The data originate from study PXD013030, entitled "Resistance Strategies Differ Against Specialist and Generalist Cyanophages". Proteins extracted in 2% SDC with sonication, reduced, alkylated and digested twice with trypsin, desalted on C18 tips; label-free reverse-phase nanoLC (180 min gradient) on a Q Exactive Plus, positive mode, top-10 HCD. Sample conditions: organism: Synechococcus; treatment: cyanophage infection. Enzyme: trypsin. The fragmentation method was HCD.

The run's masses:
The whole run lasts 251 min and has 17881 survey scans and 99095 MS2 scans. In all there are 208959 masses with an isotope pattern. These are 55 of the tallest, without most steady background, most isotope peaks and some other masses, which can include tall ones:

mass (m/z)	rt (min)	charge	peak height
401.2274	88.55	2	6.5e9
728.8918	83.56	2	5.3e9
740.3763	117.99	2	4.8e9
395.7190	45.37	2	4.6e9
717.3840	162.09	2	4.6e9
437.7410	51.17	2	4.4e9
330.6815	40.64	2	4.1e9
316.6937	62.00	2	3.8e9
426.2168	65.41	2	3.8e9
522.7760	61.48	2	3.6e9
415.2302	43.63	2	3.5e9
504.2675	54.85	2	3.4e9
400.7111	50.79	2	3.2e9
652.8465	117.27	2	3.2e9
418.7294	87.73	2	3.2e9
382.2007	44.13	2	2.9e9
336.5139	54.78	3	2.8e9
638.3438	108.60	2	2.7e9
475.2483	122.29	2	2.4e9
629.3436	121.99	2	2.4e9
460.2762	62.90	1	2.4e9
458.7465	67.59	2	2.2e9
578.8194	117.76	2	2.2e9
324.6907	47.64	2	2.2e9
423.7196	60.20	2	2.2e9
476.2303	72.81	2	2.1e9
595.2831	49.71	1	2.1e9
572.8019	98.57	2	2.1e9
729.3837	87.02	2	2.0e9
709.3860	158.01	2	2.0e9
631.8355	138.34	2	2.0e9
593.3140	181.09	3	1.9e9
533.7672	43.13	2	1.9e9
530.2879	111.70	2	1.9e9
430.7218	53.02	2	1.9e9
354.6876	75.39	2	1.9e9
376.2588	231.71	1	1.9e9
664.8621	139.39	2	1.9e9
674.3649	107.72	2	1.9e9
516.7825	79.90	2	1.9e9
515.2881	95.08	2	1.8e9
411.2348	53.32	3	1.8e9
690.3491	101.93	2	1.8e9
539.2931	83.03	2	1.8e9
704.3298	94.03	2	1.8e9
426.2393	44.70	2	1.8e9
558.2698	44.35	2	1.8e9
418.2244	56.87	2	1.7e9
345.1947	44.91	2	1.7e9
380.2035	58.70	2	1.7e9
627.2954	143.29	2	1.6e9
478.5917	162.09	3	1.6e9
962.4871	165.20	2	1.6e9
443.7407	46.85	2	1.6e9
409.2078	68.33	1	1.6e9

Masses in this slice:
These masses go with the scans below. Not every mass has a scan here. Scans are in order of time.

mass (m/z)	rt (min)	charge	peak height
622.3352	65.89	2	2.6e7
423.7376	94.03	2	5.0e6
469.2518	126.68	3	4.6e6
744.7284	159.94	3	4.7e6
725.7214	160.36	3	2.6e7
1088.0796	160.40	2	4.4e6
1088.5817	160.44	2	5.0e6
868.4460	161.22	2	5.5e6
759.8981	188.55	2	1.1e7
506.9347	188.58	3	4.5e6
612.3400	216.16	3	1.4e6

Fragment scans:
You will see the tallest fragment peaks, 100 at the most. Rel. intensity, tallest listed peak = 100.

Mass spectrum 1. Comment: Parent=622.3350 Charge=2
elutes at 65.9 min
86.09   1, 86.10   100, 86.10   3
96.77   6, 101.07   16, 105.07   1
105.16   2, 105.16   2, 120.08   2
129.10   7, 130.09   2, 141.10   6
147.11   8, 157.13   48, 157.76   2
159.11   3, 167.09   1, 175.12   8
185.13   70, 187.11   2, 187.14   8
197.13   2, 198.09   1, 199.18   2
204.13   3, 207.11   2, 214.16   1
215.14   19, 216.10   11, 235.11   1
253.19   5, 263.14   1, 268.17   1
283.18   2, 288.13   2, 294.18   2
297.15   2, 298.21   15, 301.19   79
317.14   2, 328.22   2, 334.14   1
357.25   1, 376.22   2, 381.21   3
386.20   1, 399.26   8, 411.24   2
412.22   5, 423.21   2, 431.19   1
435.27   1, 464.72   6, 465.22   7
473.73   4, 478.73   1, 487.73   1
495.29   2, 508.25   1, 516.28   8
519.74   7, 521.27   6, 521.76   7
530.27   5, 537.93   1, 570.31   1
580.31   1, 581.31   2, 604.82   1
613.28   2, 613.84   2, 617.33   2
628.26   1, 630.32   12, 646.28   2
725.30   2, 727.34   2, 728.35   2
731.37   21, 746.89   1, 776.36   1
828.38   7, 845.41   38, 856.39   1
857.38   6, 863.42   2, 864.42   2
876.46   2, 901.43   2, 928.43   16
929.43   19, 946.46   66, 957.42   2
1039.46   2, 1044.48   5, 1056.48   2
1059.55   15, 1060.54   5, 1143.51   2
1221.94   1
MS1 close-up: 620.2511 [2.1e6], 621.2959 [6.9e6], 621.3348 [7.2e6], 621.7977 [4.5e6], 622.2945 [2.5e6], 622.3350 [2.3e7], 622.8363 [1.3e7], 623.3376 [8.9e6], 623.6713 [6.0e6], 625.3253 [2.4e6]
Peaks accounted for: no ion series assigned
Likeliest peptide: no confident match

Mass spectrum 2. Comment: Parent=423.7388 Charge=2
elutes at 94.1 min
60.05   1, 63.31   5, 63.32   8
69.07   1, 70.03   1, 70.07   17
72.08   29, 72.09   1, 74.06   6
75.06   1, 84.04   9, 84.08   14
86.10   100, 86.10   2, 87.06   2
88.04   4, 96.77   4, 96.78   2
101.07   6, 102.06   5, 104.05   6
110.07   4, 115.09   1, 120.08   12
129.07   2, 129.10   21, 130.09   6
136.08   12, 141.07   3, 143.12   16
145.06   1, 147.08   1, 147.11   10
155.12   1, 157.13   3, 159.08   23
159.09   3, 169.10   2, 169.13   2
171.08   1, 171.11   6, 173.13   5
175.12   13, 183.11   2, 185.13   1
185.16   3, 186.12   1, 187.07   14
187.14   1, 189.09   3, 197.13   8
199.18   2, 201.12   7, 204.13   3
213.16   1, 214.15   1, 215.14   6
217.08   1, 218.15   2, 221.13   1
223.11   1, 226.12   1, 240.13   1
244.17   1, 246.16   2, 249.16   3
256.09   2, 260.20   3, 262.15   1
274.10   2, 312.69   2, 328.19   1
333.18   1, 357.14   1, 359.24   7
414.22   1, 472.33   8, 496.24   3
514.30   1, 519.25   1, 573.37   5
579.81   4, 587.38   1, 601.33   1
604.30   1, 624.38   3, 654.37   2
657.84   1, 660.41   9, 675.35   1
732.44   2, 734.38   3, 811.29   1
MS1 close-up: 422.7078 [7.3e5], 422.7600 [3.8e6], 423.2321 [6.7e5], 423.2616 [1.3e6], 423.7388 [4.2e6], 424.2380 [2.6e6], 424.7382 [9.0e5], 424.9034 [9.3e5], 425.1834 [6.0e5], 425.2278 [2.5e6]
Peaks accounted for:
- 175.12: y1
- 246.16: y2
- 359.24: y3
- 472.33: y4
- 573.37: y5
- 660.41: y6
- 187.07: b2
- 274.10: b3
- 601.33: b6
- 256.09: b3-18
- 357.14: b4-18
- 88.04: a1
- 159.08: a2
- 60.05: imm(S)
- 74.06: imm(T)
- 86.10: imm(L/I)
Likeliest peptide: DASTLLAR [highly likely, 85%]

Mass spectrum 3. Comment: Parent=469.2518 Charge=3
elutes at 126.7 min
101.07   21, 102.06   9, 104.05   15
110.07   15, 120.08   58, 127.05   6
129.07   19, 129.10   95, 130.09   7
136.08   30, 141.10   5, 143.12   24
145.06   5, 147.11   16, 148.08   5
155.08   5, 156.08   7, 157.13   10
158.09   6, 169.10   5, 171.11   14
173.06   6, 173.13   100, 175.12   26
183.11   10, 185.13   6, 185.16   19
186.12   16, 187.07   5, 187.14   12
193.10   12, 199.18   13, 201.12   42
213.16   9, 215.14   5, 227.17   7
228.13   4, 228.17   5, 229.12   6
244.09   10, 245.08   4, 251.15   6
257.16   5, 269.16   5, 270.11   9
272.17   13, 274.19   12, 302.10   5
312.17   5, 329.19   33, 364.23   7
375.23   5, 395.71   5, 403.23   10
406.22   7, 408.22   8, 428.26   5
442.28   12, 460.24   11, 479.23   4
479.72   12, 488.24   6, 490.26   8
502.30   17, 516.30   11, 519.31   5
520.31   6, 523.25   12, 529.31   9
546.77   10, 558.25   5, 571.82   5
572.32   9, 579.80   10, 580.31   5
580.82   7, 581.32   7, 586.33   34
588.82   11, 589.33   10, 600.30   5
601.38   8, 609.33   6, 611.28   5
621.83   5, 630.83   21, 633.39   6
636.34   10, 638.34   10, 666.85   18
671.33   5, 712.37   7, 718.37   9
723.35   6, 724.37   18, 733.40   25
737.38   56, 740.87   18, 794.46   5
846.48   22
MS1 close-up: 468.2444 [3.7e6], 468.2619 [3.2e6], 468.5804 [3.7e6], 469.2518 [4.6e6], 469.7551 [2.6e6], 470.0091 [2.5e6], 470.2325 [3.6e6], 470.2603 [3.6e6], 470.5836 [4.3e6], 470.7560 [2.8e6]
Peaks accounted for:
- 175.12: y1
- 272.17: y2
- 329.19: y3
- 442.28: y4
- 529.31: y5
- 586.33: y6
- 733.40: y7
- 846.48: y8
- 516.30: y10^2
- 580.82: y11^2
- 638.34: y12^2
- 666.85: y13^2
- 129.07: b2
- 244.09: b3
- 558.25: b6
- 671.33: b7
- 158.09: y1-17
- 312.17: y3-17
- 571.82: y11-18^2
- 101.07: a2
- 302.10: GDE internal
- 102.06: imm(E)
- 120.08: imm(F)
- 572.32: y11-18^2+i
- 581.32: y11^2+i
Likeliest peptide: AGDEGKLFGSIGPR isolated at M+2 [almost certain, 99%]

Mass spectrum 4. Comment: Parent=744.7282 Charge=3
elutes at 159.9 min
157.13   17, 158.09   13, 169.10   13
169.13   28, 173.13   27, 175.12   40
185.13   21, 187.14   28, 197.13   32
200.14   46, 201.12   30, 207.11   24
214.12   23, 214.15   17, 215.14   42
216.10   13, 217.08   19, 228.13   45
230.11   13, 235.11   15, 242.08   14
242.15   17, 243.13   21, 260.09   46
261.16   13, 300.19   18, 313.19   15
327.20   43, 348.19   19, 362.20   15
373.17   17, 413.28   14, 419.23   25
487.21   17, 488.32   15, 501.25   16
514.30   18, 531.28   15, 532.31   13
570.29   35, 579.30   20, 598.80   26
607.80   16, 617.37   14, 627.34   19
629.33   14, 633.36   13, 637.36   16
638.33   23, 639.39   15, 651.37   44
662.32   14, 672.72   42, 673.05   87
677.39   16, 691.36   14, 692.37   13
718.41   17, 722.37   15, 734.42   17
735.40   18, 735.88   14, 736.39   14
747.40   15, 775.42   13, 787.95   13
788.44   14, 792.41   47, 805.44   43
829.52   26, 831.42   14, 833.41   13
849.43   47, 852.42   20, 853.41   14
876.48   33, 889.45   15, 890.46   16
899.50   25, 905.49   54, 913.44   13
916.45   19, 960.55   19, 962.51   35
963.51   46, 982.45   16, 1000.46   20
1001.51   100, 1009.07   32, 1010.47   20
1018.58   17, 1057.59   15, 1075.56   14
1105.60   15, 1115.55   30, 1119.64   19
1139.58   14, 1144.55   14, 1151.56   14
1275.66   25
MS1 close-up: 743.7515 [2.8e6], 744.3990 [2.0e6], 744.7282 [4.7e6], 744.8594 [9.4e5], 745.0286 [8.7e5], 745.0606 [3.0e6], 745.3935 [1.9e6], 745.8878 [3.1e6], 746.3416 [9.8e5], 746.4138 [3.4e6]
Peaks accounted for:
- 362.20: y4
- 677.39: y7
- 792.41: y8
- 905.49: y9
- 1018.58: y10
- 1119.64: y11
- 243.13: b2
- 913.44: b8
- 1000.46: b9
- 607.80: b11^2
- 651.37: y13-18^2
- 982.45: b9-18
- 598.80: b11-18^2
- 962.51: b18-18^2
- 215.14: a2
Likeliest peptide: LENAK[Carbamidomethyl]DNASITLLDTTIASGK [less likely, 20%]; alternatively LENAKD[Carbamidomethyl]NASITLLDTTIASGK [less likely, 5%]

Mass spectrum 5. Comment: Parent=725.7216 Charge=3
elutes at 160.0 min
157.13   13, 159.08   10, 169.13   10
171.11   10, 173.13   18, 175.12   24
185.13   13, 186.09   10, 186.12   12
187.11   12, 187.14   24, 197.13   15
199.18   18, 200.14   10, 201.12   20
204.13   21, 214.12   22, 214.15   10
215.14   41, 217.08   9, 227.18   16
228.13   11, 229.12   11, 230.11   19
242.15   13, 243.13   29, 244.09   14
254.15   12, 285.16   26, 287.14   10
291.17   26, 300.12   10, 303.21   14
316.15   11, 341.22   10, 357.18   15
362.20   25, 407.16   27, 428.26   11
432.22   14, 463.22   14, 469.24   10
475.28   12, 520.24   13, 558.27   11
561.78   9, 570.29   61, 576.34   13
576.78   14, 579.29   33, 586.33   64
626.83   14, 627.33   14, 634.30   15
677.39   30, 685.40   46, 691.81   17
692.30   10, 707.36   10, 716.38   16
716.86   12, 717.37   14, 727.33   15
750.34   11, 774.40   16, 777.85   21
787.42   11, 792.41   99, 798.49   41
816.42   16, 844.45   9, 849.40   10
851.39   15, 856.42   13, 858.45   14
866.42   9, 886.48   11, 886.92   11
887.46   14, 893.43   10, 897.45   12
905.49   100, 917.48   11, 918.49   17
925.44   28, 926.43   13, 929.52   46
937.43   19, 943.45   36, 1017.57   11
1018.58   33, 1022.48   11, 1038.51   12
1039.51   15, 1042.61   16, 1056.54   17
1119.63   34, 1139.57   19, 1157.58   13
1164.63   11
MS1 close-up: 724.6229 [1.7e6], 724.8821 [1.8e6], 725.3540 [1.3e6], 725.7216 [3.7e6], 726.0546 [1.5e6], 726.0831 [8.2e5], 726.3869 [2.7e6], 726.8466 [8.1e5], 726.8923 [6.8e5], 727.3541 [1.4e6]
Peaks accounted for:
- 204.13: y2
- 291.17: y3
- 362.20: y4
- 475.28: y5
- 677.39: y7
- 792.41: y8
- 905.49: y9
- 1018.58: y10
- 1119.63: y11
- 243.13: b2
- 357.18: b3
- 856.42: b8
- 943.45: b9
- 1056.54: b10
- 1157.58: b11
- 579.29: b11^2
- 186.12: y2-18
- 187.11: y2-17
- 774.40: y8-18
- 925.44: b9-18
- 463.22: b9-18^2
- 1039.51: b10-17
- 1139.57: b11-18
- 570.29: b11-18^2
- 626.83: b12-18^2
- 215.14: a2
- 157.13: IA-28 internal
- 159.08: AS internal
- 173.13: SI-28 internal
- 185.13: IA internal
- 186.09: NA internal
- 199.18: LL-28 internal
- 200.14: AK internal
- 201.12: SI internal
- 217.08: DT internal
- 227.18: LL internal
- 229.12: LD internal
- 244.09: EN internal
- 627.33: b12-18^2+i
Likeliest peptide: LENAKDNASITLLDTTIASGK [almost certain, 99%]

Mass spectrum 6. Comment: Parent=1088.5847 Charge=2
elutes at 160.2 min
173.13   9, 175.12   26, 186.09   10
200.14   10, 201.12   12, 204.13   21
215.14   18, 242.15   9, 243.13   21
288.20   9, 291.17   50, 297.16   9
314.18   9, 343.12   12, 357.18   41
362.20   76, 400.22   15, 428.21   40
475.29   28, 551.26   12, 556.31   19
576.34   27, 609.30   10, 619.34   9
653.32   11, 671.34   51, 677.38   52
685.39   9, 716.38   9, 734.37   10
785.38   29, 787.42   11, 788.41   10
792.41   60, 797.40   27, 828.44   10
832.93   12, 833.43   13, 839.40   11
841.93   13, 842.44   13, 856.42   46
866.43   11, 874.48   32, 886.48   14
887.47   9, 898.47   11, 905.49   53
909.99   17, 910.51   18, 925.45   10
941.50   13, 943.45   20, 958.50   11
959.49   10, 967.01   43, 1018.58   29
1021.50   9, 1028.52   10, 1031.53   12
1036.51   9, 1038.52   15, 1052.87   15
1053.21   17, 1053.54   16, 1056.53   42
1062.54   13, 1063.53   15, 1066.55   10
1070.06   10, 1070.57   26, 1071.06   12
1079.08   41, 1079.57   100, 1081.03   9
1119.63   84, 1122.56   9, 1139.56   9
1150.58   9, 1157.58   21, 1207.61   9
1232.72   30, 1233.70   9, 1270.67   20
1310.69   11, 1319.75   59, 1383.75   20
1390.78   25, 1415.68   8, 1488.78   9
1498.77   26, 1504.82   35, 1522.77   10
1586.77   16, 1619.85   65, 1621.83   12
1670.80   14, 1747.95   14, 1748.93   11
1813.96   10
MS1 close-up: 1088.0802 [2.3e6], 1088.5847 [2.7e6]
Peaks accounted for:
- 204.13: y2
- 291.17: y3
- 362.20: y4
- 475.29: y5
- 576.34: y6
- 677.38: y7
- 792.41: y8
- 905.49: y9
- 1018.58: y10
- 1119.63: y11
- 1232.72: y12
- 1319.75: y13
- 1390.78: y14
- 1504.82: y15
- 1619.85: y16
- 1747.95: y17
- 874.48: y17^2
- 909.99: y18^2
- 967.01: y19^2
- 1031.53: y20^2
- 243.13: b2
- 357.18: b3
- 428.21: b4
- 556.31: b5
- 671.34: b6
- 785.38: b7
- 856.42: b8
- 943.45: b9
- 1056.53: b10
- 1157.58: b11
- 1270.67: b12
- 1383.75: b13
- 1498.77: b14
- 1813.96: b17
- 887.47: y9-18
- 958.50: y19-17^2
- 653.32: b6-18
- 839.40: b8-17
- 925.45: b9-18
- 1038.52: b10-18
- 1139.56: b11-18
- 841.93: b16-18^2
- 898.47: b17-18^2
- 215.14: a2
- 400.22: a4
- 1079.08: p-18^2
- 1079.57: p-17^2
- 173.13: SI-28 internal
- 186.09: NA internal
- 200.14: AK internal
- 201.12: SI internal
- 314.18: NAK internal
Likeliest peptide: LENAKDNASITLLDTTIASGK isolated at M+1 [almost certain, 99%]

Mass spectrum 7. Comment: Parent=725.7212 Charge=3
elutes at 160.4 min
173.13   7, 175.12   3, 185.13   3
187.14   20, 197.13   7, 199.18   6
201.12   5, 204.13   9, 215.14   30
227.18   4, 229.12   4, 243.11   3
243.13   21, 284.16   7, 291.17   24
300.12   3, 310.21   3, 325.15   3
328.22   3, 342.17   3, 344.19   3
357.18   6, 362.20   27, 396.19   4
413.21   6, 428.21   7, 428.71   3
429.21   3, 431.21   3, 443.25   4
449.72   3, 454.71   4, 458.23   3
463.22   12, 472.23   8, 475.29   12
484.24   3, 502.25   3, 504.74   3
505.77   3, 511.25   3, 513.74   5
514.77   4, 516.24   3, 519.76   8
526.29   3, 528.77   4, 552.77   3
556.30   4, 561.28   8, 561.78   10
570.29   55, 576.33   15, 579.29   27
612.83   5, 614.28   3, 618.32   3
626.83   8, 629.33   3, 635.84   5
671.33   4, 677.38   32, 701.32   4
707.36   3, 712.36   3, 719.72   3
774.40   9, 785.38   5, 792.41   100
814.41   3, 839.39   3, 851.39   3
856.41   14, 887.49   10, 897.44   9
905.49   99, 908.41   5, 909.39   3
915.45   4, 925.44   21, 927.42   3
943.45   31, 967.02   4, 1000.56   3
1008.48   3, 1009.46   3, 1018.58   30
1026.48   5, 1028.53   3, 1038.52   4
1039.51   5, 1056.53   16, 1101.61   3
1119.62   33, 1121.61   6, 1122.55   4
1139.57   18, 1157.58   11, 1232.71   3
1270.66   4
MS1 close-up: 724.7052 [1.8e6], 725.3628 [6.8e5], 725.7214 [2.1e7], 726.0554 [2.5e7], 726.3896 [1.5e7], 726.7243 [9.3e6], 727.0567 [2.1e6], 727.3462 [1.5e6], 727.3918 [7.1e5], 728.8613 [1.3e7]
The same precursor as scan 5 and at about the same time. The peaks in common include that scan's y3, y4, y5, y7, y8, y9, y10 and y11.
Peaks accounted for:
- 204.13: y2
- 291.17: y3
- 362.20: y4
- 475.29: y5
- 576.33: y6
- 677.38: y7
- 792.41: y8
- 905.49: y9
- 1018.58: y10
- 1119.62: y11
- 1232.71: y12
- 967.02: y19^2
- 243.13: b2
- 357.18: b3
- 428.21: b4
- 556.30: b5
- 671.33: b6
- 785.38: b7
- 856.41: b8
- 428.71: b8^2
- 943.45: b9
- 472.23: b9^2
- 1056.53: b10
- 528.77: b10^2
- 1157.58: b11
- 579.29: b11^2
- 1270.66: b12
- 635.84: b12^2
- 344.19: y4-18
- 774.40: y8-18
- 887.49: y9-18
- 1000.56: y10-18
- 1101.61: y11-18
- 839.39: b8-17
- 925.44: b9-18
- 463.22: b9-18^2
- 1038.52: b10-18
- 1039.51: b10-17
- 519.76: b10-18^2
- 1139.57: b11-18
- 570.29: b11-18^2
- 626.83: b12-18^2
- 215.14: a2
- 915.45: a9
- 1028.53: a10
- 719.72: p-18^3
- 173.13: SI-28 internal
- 185.13: IA internal
- 199.18: LL-28 internal
- 201.12: SI internal
- 227.18: LL internal
- 229.12: LD internal
- 310.21: ITL-18 internal
- 328.22: ITL internal
- 429.21: NAKD internal
- 431.21: LDTT internal
- 443.25: TLLD internal
Likeliest peptide: LENAKDNASITLLDTTIASGK [almost certain, 99%]

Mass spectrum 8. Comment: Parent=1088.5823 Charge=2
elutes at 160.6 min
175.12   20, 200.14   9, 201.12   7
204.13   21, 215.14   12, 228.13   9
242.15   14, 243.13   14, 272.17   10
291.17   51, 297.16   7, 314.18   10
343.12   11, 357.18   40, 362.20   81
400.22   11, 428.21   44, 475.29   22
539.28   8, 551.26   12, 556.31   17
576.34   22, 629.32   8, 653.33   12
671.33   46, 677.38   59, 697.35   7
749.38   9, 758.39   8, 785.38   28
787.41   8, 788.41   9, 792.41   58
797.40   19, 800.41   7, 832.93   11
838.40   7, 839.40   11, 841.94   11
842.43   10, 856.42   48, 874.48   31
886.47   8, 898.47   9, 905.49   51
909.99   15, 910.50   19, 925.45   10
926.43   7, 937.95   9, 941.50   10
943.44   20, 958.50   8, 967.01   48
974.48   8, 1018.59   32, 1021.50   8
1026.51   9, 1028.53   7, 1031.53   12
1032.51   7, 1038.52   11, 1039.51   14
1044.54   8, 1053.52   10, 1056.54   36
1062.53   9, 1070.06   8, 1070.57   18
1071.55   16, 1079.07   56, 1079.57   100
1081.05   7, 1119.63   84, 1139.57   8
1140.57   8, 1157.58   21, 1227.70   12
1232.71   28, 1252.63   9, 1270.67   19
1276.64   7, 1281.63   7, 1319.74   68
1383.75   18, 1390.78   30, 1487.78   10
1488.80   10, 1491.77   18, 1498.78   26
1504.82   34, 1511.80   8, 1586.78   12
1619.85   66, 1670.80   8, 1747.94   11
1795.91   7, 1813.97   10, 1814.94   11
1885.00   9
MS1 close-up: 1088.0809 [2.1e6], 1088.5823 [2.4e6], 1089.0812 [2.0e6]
Peaks accounted for:
- 204.13: y2
- 291.17: y3
- 362.20: y4
- 475.29: y5
- 576.34: y6
- 677.38: y7
- 792.41: y8
- 905.49: y9
- 1018.59: y10
- 1119.63: y11
- 1232.71: y12
- 1319.74: y13
- 1390.78: y14
- 1504.82: y15
- 1619.85: y16
- 1747.94: y17
- 874.48: y17^2
- 909.99: y18^2
- 967.01: y19^2
- 1031.53: y20^2
- 243.13: b2
- 357.18: b3
- 428.21: b4
- 556.31: b5
- 671.33: b6
- 785.38: b7
- 856.42: b8
- 943.44: b9
- 1056.54: b10
- 1157.58: b11
- 1270.67: b12
- 1383.75: b13
- 1498.78: b14
- 800.41: b15^2
- 1813.97: b17
- 1885.00: b18
- 1487.78: y15-17
- 958.50: y19-17^2
- 539.28: b5-17
- 653.33: b6-18
- 838.40: b8-18
- 839.40: b8-17
- 1038.52: b10-18
- 1039.51: b10-17
- 1139.57: b11-18
- 1140.57: b11-17
- 841.94: b16-18^2
- 842.43: b16-17^2
- 898.47: b17-18^2
- 215.14: a2
- 400.22: a4
- 1028.53: a10
- 1079.07: p-18^2
- 1079.57: p-17^2
- 200.14: AK internal
- 201.12: SI internal
- 314.18: NAK internal
- 910.50: y18^2+i
- 1488.80: y15-17+i
Likeliest peptide: LENAKDNASITLLDTTIASGK isolated at M+1 [almost certain, 99%]

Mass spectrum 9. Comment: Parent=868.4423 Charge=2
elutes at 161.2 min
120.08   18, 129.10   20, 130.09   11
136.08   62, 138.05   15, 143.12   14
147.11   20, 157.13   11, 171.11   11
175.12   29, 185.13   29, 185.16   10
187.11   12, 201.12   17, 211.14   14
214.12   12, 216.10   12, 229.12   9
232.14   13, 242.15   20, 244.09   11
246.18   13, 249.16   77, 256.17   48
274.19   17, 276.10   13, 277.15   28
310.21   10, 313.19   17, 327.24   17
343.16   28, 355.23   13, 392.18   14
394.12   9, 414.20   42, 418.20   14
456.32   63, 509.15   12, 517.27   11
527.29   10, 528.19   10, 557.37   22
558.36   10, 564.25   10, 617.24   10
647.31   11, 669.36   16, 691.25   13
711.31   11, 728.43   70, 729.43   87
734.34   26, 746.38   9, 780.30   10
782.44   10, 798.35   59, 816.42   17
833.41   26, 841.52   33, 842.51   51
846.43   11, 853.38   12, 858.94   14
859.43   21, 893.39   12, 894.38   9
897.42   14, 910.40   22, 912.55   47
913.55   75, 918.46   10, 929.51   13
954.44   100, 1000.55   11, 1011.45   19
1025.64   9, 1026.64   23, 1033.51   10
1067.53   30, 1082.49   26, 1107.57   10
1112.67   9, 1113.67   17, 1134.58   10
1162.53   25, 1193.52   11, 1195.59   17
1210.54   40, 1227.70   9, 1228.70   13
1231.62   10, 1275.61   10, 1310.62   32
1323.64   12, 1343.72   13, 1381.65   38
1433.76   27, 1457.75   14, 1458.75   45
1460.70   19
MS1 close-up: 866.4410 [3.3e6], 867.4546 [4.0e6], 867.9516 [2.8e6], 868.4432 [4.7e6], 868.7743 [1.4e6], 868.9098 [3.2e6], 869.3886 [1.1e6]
Peaks accounted for:
- 175.12: y1
- 798.35: y7
- 897.42: y8
- 954.44: y9
- 1067.53: y10
- 1195.59: y11
- 1310.62: y12
- 1381.65: y13
- 185.13: b2
- 256.17: b3
- 355.23: b4
- 669.36: b7
- 782.44: b8
- 157.13: a2
- 327.24: a4
- 242.15: AAV internal
- 313.19: AAVA internal
- 414.20: VADQ internal
- 120.08: imm(F)
Likeliest peptide: IAAVADQLGVSFTC[Carbamidomethyl]GAR [almost certain, 99%]

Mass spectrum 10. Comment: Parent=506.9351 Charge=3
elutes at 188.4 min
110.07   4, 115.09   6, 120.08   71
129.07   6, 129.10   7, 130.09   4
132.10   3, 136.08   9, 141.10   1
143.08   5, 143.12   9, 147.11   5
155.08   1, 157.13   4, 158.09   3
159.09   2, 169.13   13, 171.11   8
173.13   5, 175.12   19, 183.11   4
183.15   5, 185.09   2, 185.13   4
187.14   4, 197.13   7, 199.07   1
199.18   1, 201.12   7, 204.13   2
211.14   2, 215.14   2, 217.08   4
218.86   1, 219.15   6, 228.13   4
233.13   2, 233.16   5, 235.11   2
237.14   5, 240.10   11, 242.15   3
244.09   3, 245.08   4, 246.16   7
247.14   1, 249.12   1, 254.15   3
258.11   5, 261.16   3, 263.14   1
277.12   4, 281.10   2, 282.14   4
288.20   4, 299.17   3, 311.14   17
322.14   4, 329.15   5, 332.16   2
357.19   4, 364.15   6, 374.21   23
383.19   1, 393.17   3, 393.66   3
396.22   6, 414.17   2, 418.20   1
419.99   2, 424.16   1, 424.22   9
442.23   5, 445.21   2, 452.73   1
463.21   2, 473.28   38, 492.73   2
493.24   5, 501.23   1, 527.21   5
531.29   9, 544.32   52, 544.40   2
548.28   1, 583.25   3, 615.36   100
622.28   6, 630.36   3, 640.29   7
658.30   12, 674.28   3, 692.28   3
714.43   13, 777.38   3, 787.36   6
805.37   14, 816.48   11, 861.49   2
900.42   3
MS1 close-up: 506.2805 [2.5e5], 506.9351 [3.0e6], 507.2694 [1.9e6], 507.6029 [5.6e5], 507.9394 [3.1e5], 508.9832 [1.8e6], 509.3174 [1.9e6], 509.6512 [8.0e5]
Peaks accounted for:
- 175.12: y1
- 246.16: y2
- 374.21: y3
- 473.28: y4
- 237.14: y4^2
- 544.32: y5
- 615.36: y6
- 714.43: y7
- 861.49: y8
- 258.11: b2
- 329.15: b3
- 442.23: b4
- 658.30: b6
- 805.37: b7
- 158.09: y1-17
- 357.19: y3-17
- 240.10: b2-18
- 311.14: b3-18
- 424.22: b4-18
- 640.29: b6-18
- 787.36: b7-18
- 777.38: a7
- 115.09: AA-28 internal
- 143.08: AA internal
- 143.12: VA-28 internal
- 157.13: AL-28 internal
- 171.11: VA internal
- 173.13: LS-28 internal
- 183.11: LS-18 internal
- 185.13: AL internal
- 199.07: SE-18 internal
- 201.12: LS internal
- 217.08: SE internal
- 219.15: FV-28 internal
- 228.13: VQ internal
- 242.15: VAA internal
- 247.14: FV internal
- 249.12: EF-28 internal
- 277.12: EF internal
- 299.17: AVQ internal
- 364.15: SEF internal
- 120.08: imm(F)
Likeliest peptide: EQALSEFVAAVQAR [almost certain, 99%]

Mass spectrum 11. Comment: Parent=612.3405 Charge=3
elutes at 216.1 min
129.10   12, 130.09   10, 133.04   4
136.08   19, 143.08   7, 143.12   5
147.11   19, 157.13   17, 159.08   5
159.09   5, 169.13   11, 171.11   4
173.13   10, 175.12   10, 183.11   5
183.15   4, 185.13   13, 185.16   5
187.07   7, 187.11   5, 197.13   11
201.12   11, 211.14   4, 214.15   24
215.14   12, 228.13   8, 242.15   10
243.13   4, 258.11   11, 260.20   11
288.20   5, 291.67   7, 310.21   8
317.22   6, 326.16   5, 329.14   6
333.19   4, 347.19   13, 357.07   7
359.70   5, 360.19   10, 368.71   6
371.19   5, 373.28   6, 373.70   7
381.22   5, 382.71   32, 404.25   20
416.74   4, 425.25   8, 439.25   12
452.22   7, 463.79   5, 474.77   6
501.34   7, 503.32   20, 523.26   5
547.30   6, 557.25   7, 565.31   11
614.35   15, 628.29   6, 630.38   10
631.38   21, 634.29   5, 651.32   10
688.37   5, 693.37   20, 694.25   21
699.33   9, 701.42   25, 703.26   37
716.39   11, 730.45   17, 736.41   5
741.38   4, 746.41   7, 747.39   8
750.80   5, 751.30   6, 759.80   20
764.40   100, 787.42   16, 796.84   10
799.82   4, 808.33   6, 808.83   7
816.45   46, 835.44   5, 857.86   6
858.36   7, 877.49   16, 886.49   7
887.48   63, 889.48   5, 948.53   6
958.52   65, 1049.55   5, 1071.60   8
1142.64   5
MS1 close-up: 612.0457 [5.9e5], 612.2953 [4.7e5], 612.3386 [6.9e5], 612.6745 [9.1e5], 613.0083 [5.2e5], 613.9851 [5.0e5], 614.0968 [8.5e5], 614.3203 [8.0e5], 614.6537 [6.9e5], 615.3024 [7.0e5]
Peaks accounted for:
- 147.11: y1
- 260.20: y2
- 373.28: y3
- 501.34: y4
- 630.38: y5
- 701.42: y6
- 816.45: y7
- 887.48: y8
- 958.52: y9
- 1071.60: y10
- 1142.64: y11
- 171.11: b2
- 452.22: b5
- 565.31: b6
- 693.37: b7
- 347.19: b7^2
- 764.40: b8
- 382.71: b8^2
- 877.49: b9
- 439.25: b9^2
- 948.53: b10
- 474.77: b10^2
- 129.10: y1-18
- 130.09: y1-17
- 547.30: b6-18
- 373.70: b8-18^2
- 143.12: a2
- 736.41: a8
- 143.08: AA internal
- 157.13: AL-28 internal
- 159.08: AD-28 internal
- 173.13: SI-28 internal
- 183.11: SI-18 internal
- 185.13: AL internal
- 187.07: AD internal
- 201.12: SI internal
- 214.15: IQ-28 internal
- 242.15: IQ internal
- 258.11: EQ internal
- 329.14: AEQ internal
- 371.19: EQL internal
Likeliest peptide: LGHGSIQALAADAEQLLK [almost certain, 99%]

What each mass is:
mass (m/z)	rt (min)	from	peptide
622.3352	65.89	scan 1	not assigned
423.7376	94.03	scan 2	DASTLLAR
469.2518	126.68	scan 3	AGDEGKLFGSIGPR isolated at M+2
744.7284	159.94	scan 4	LENAK[Carbamidomethyl]DNASITLLDTTIASGK (only a guess)
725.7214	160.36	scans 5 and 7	LENAKDNASITLLDTTIASGK
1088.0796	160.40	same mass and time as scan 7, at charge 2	LENAKDNASITLLDTTIASGK
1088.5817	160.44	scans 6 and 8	LENAKDNASITLLDTTIASGK isolated at M+1
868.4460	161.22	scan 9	IAAVADQLGVSFTC[Carbamidomethyl]GAR
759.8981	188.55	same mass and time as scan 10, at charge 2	EQALSEFVAAVQAR
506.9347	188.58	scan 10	EQALSEFVAAVQAR
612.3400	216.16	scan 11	LGHGSIQALAADAEQLLK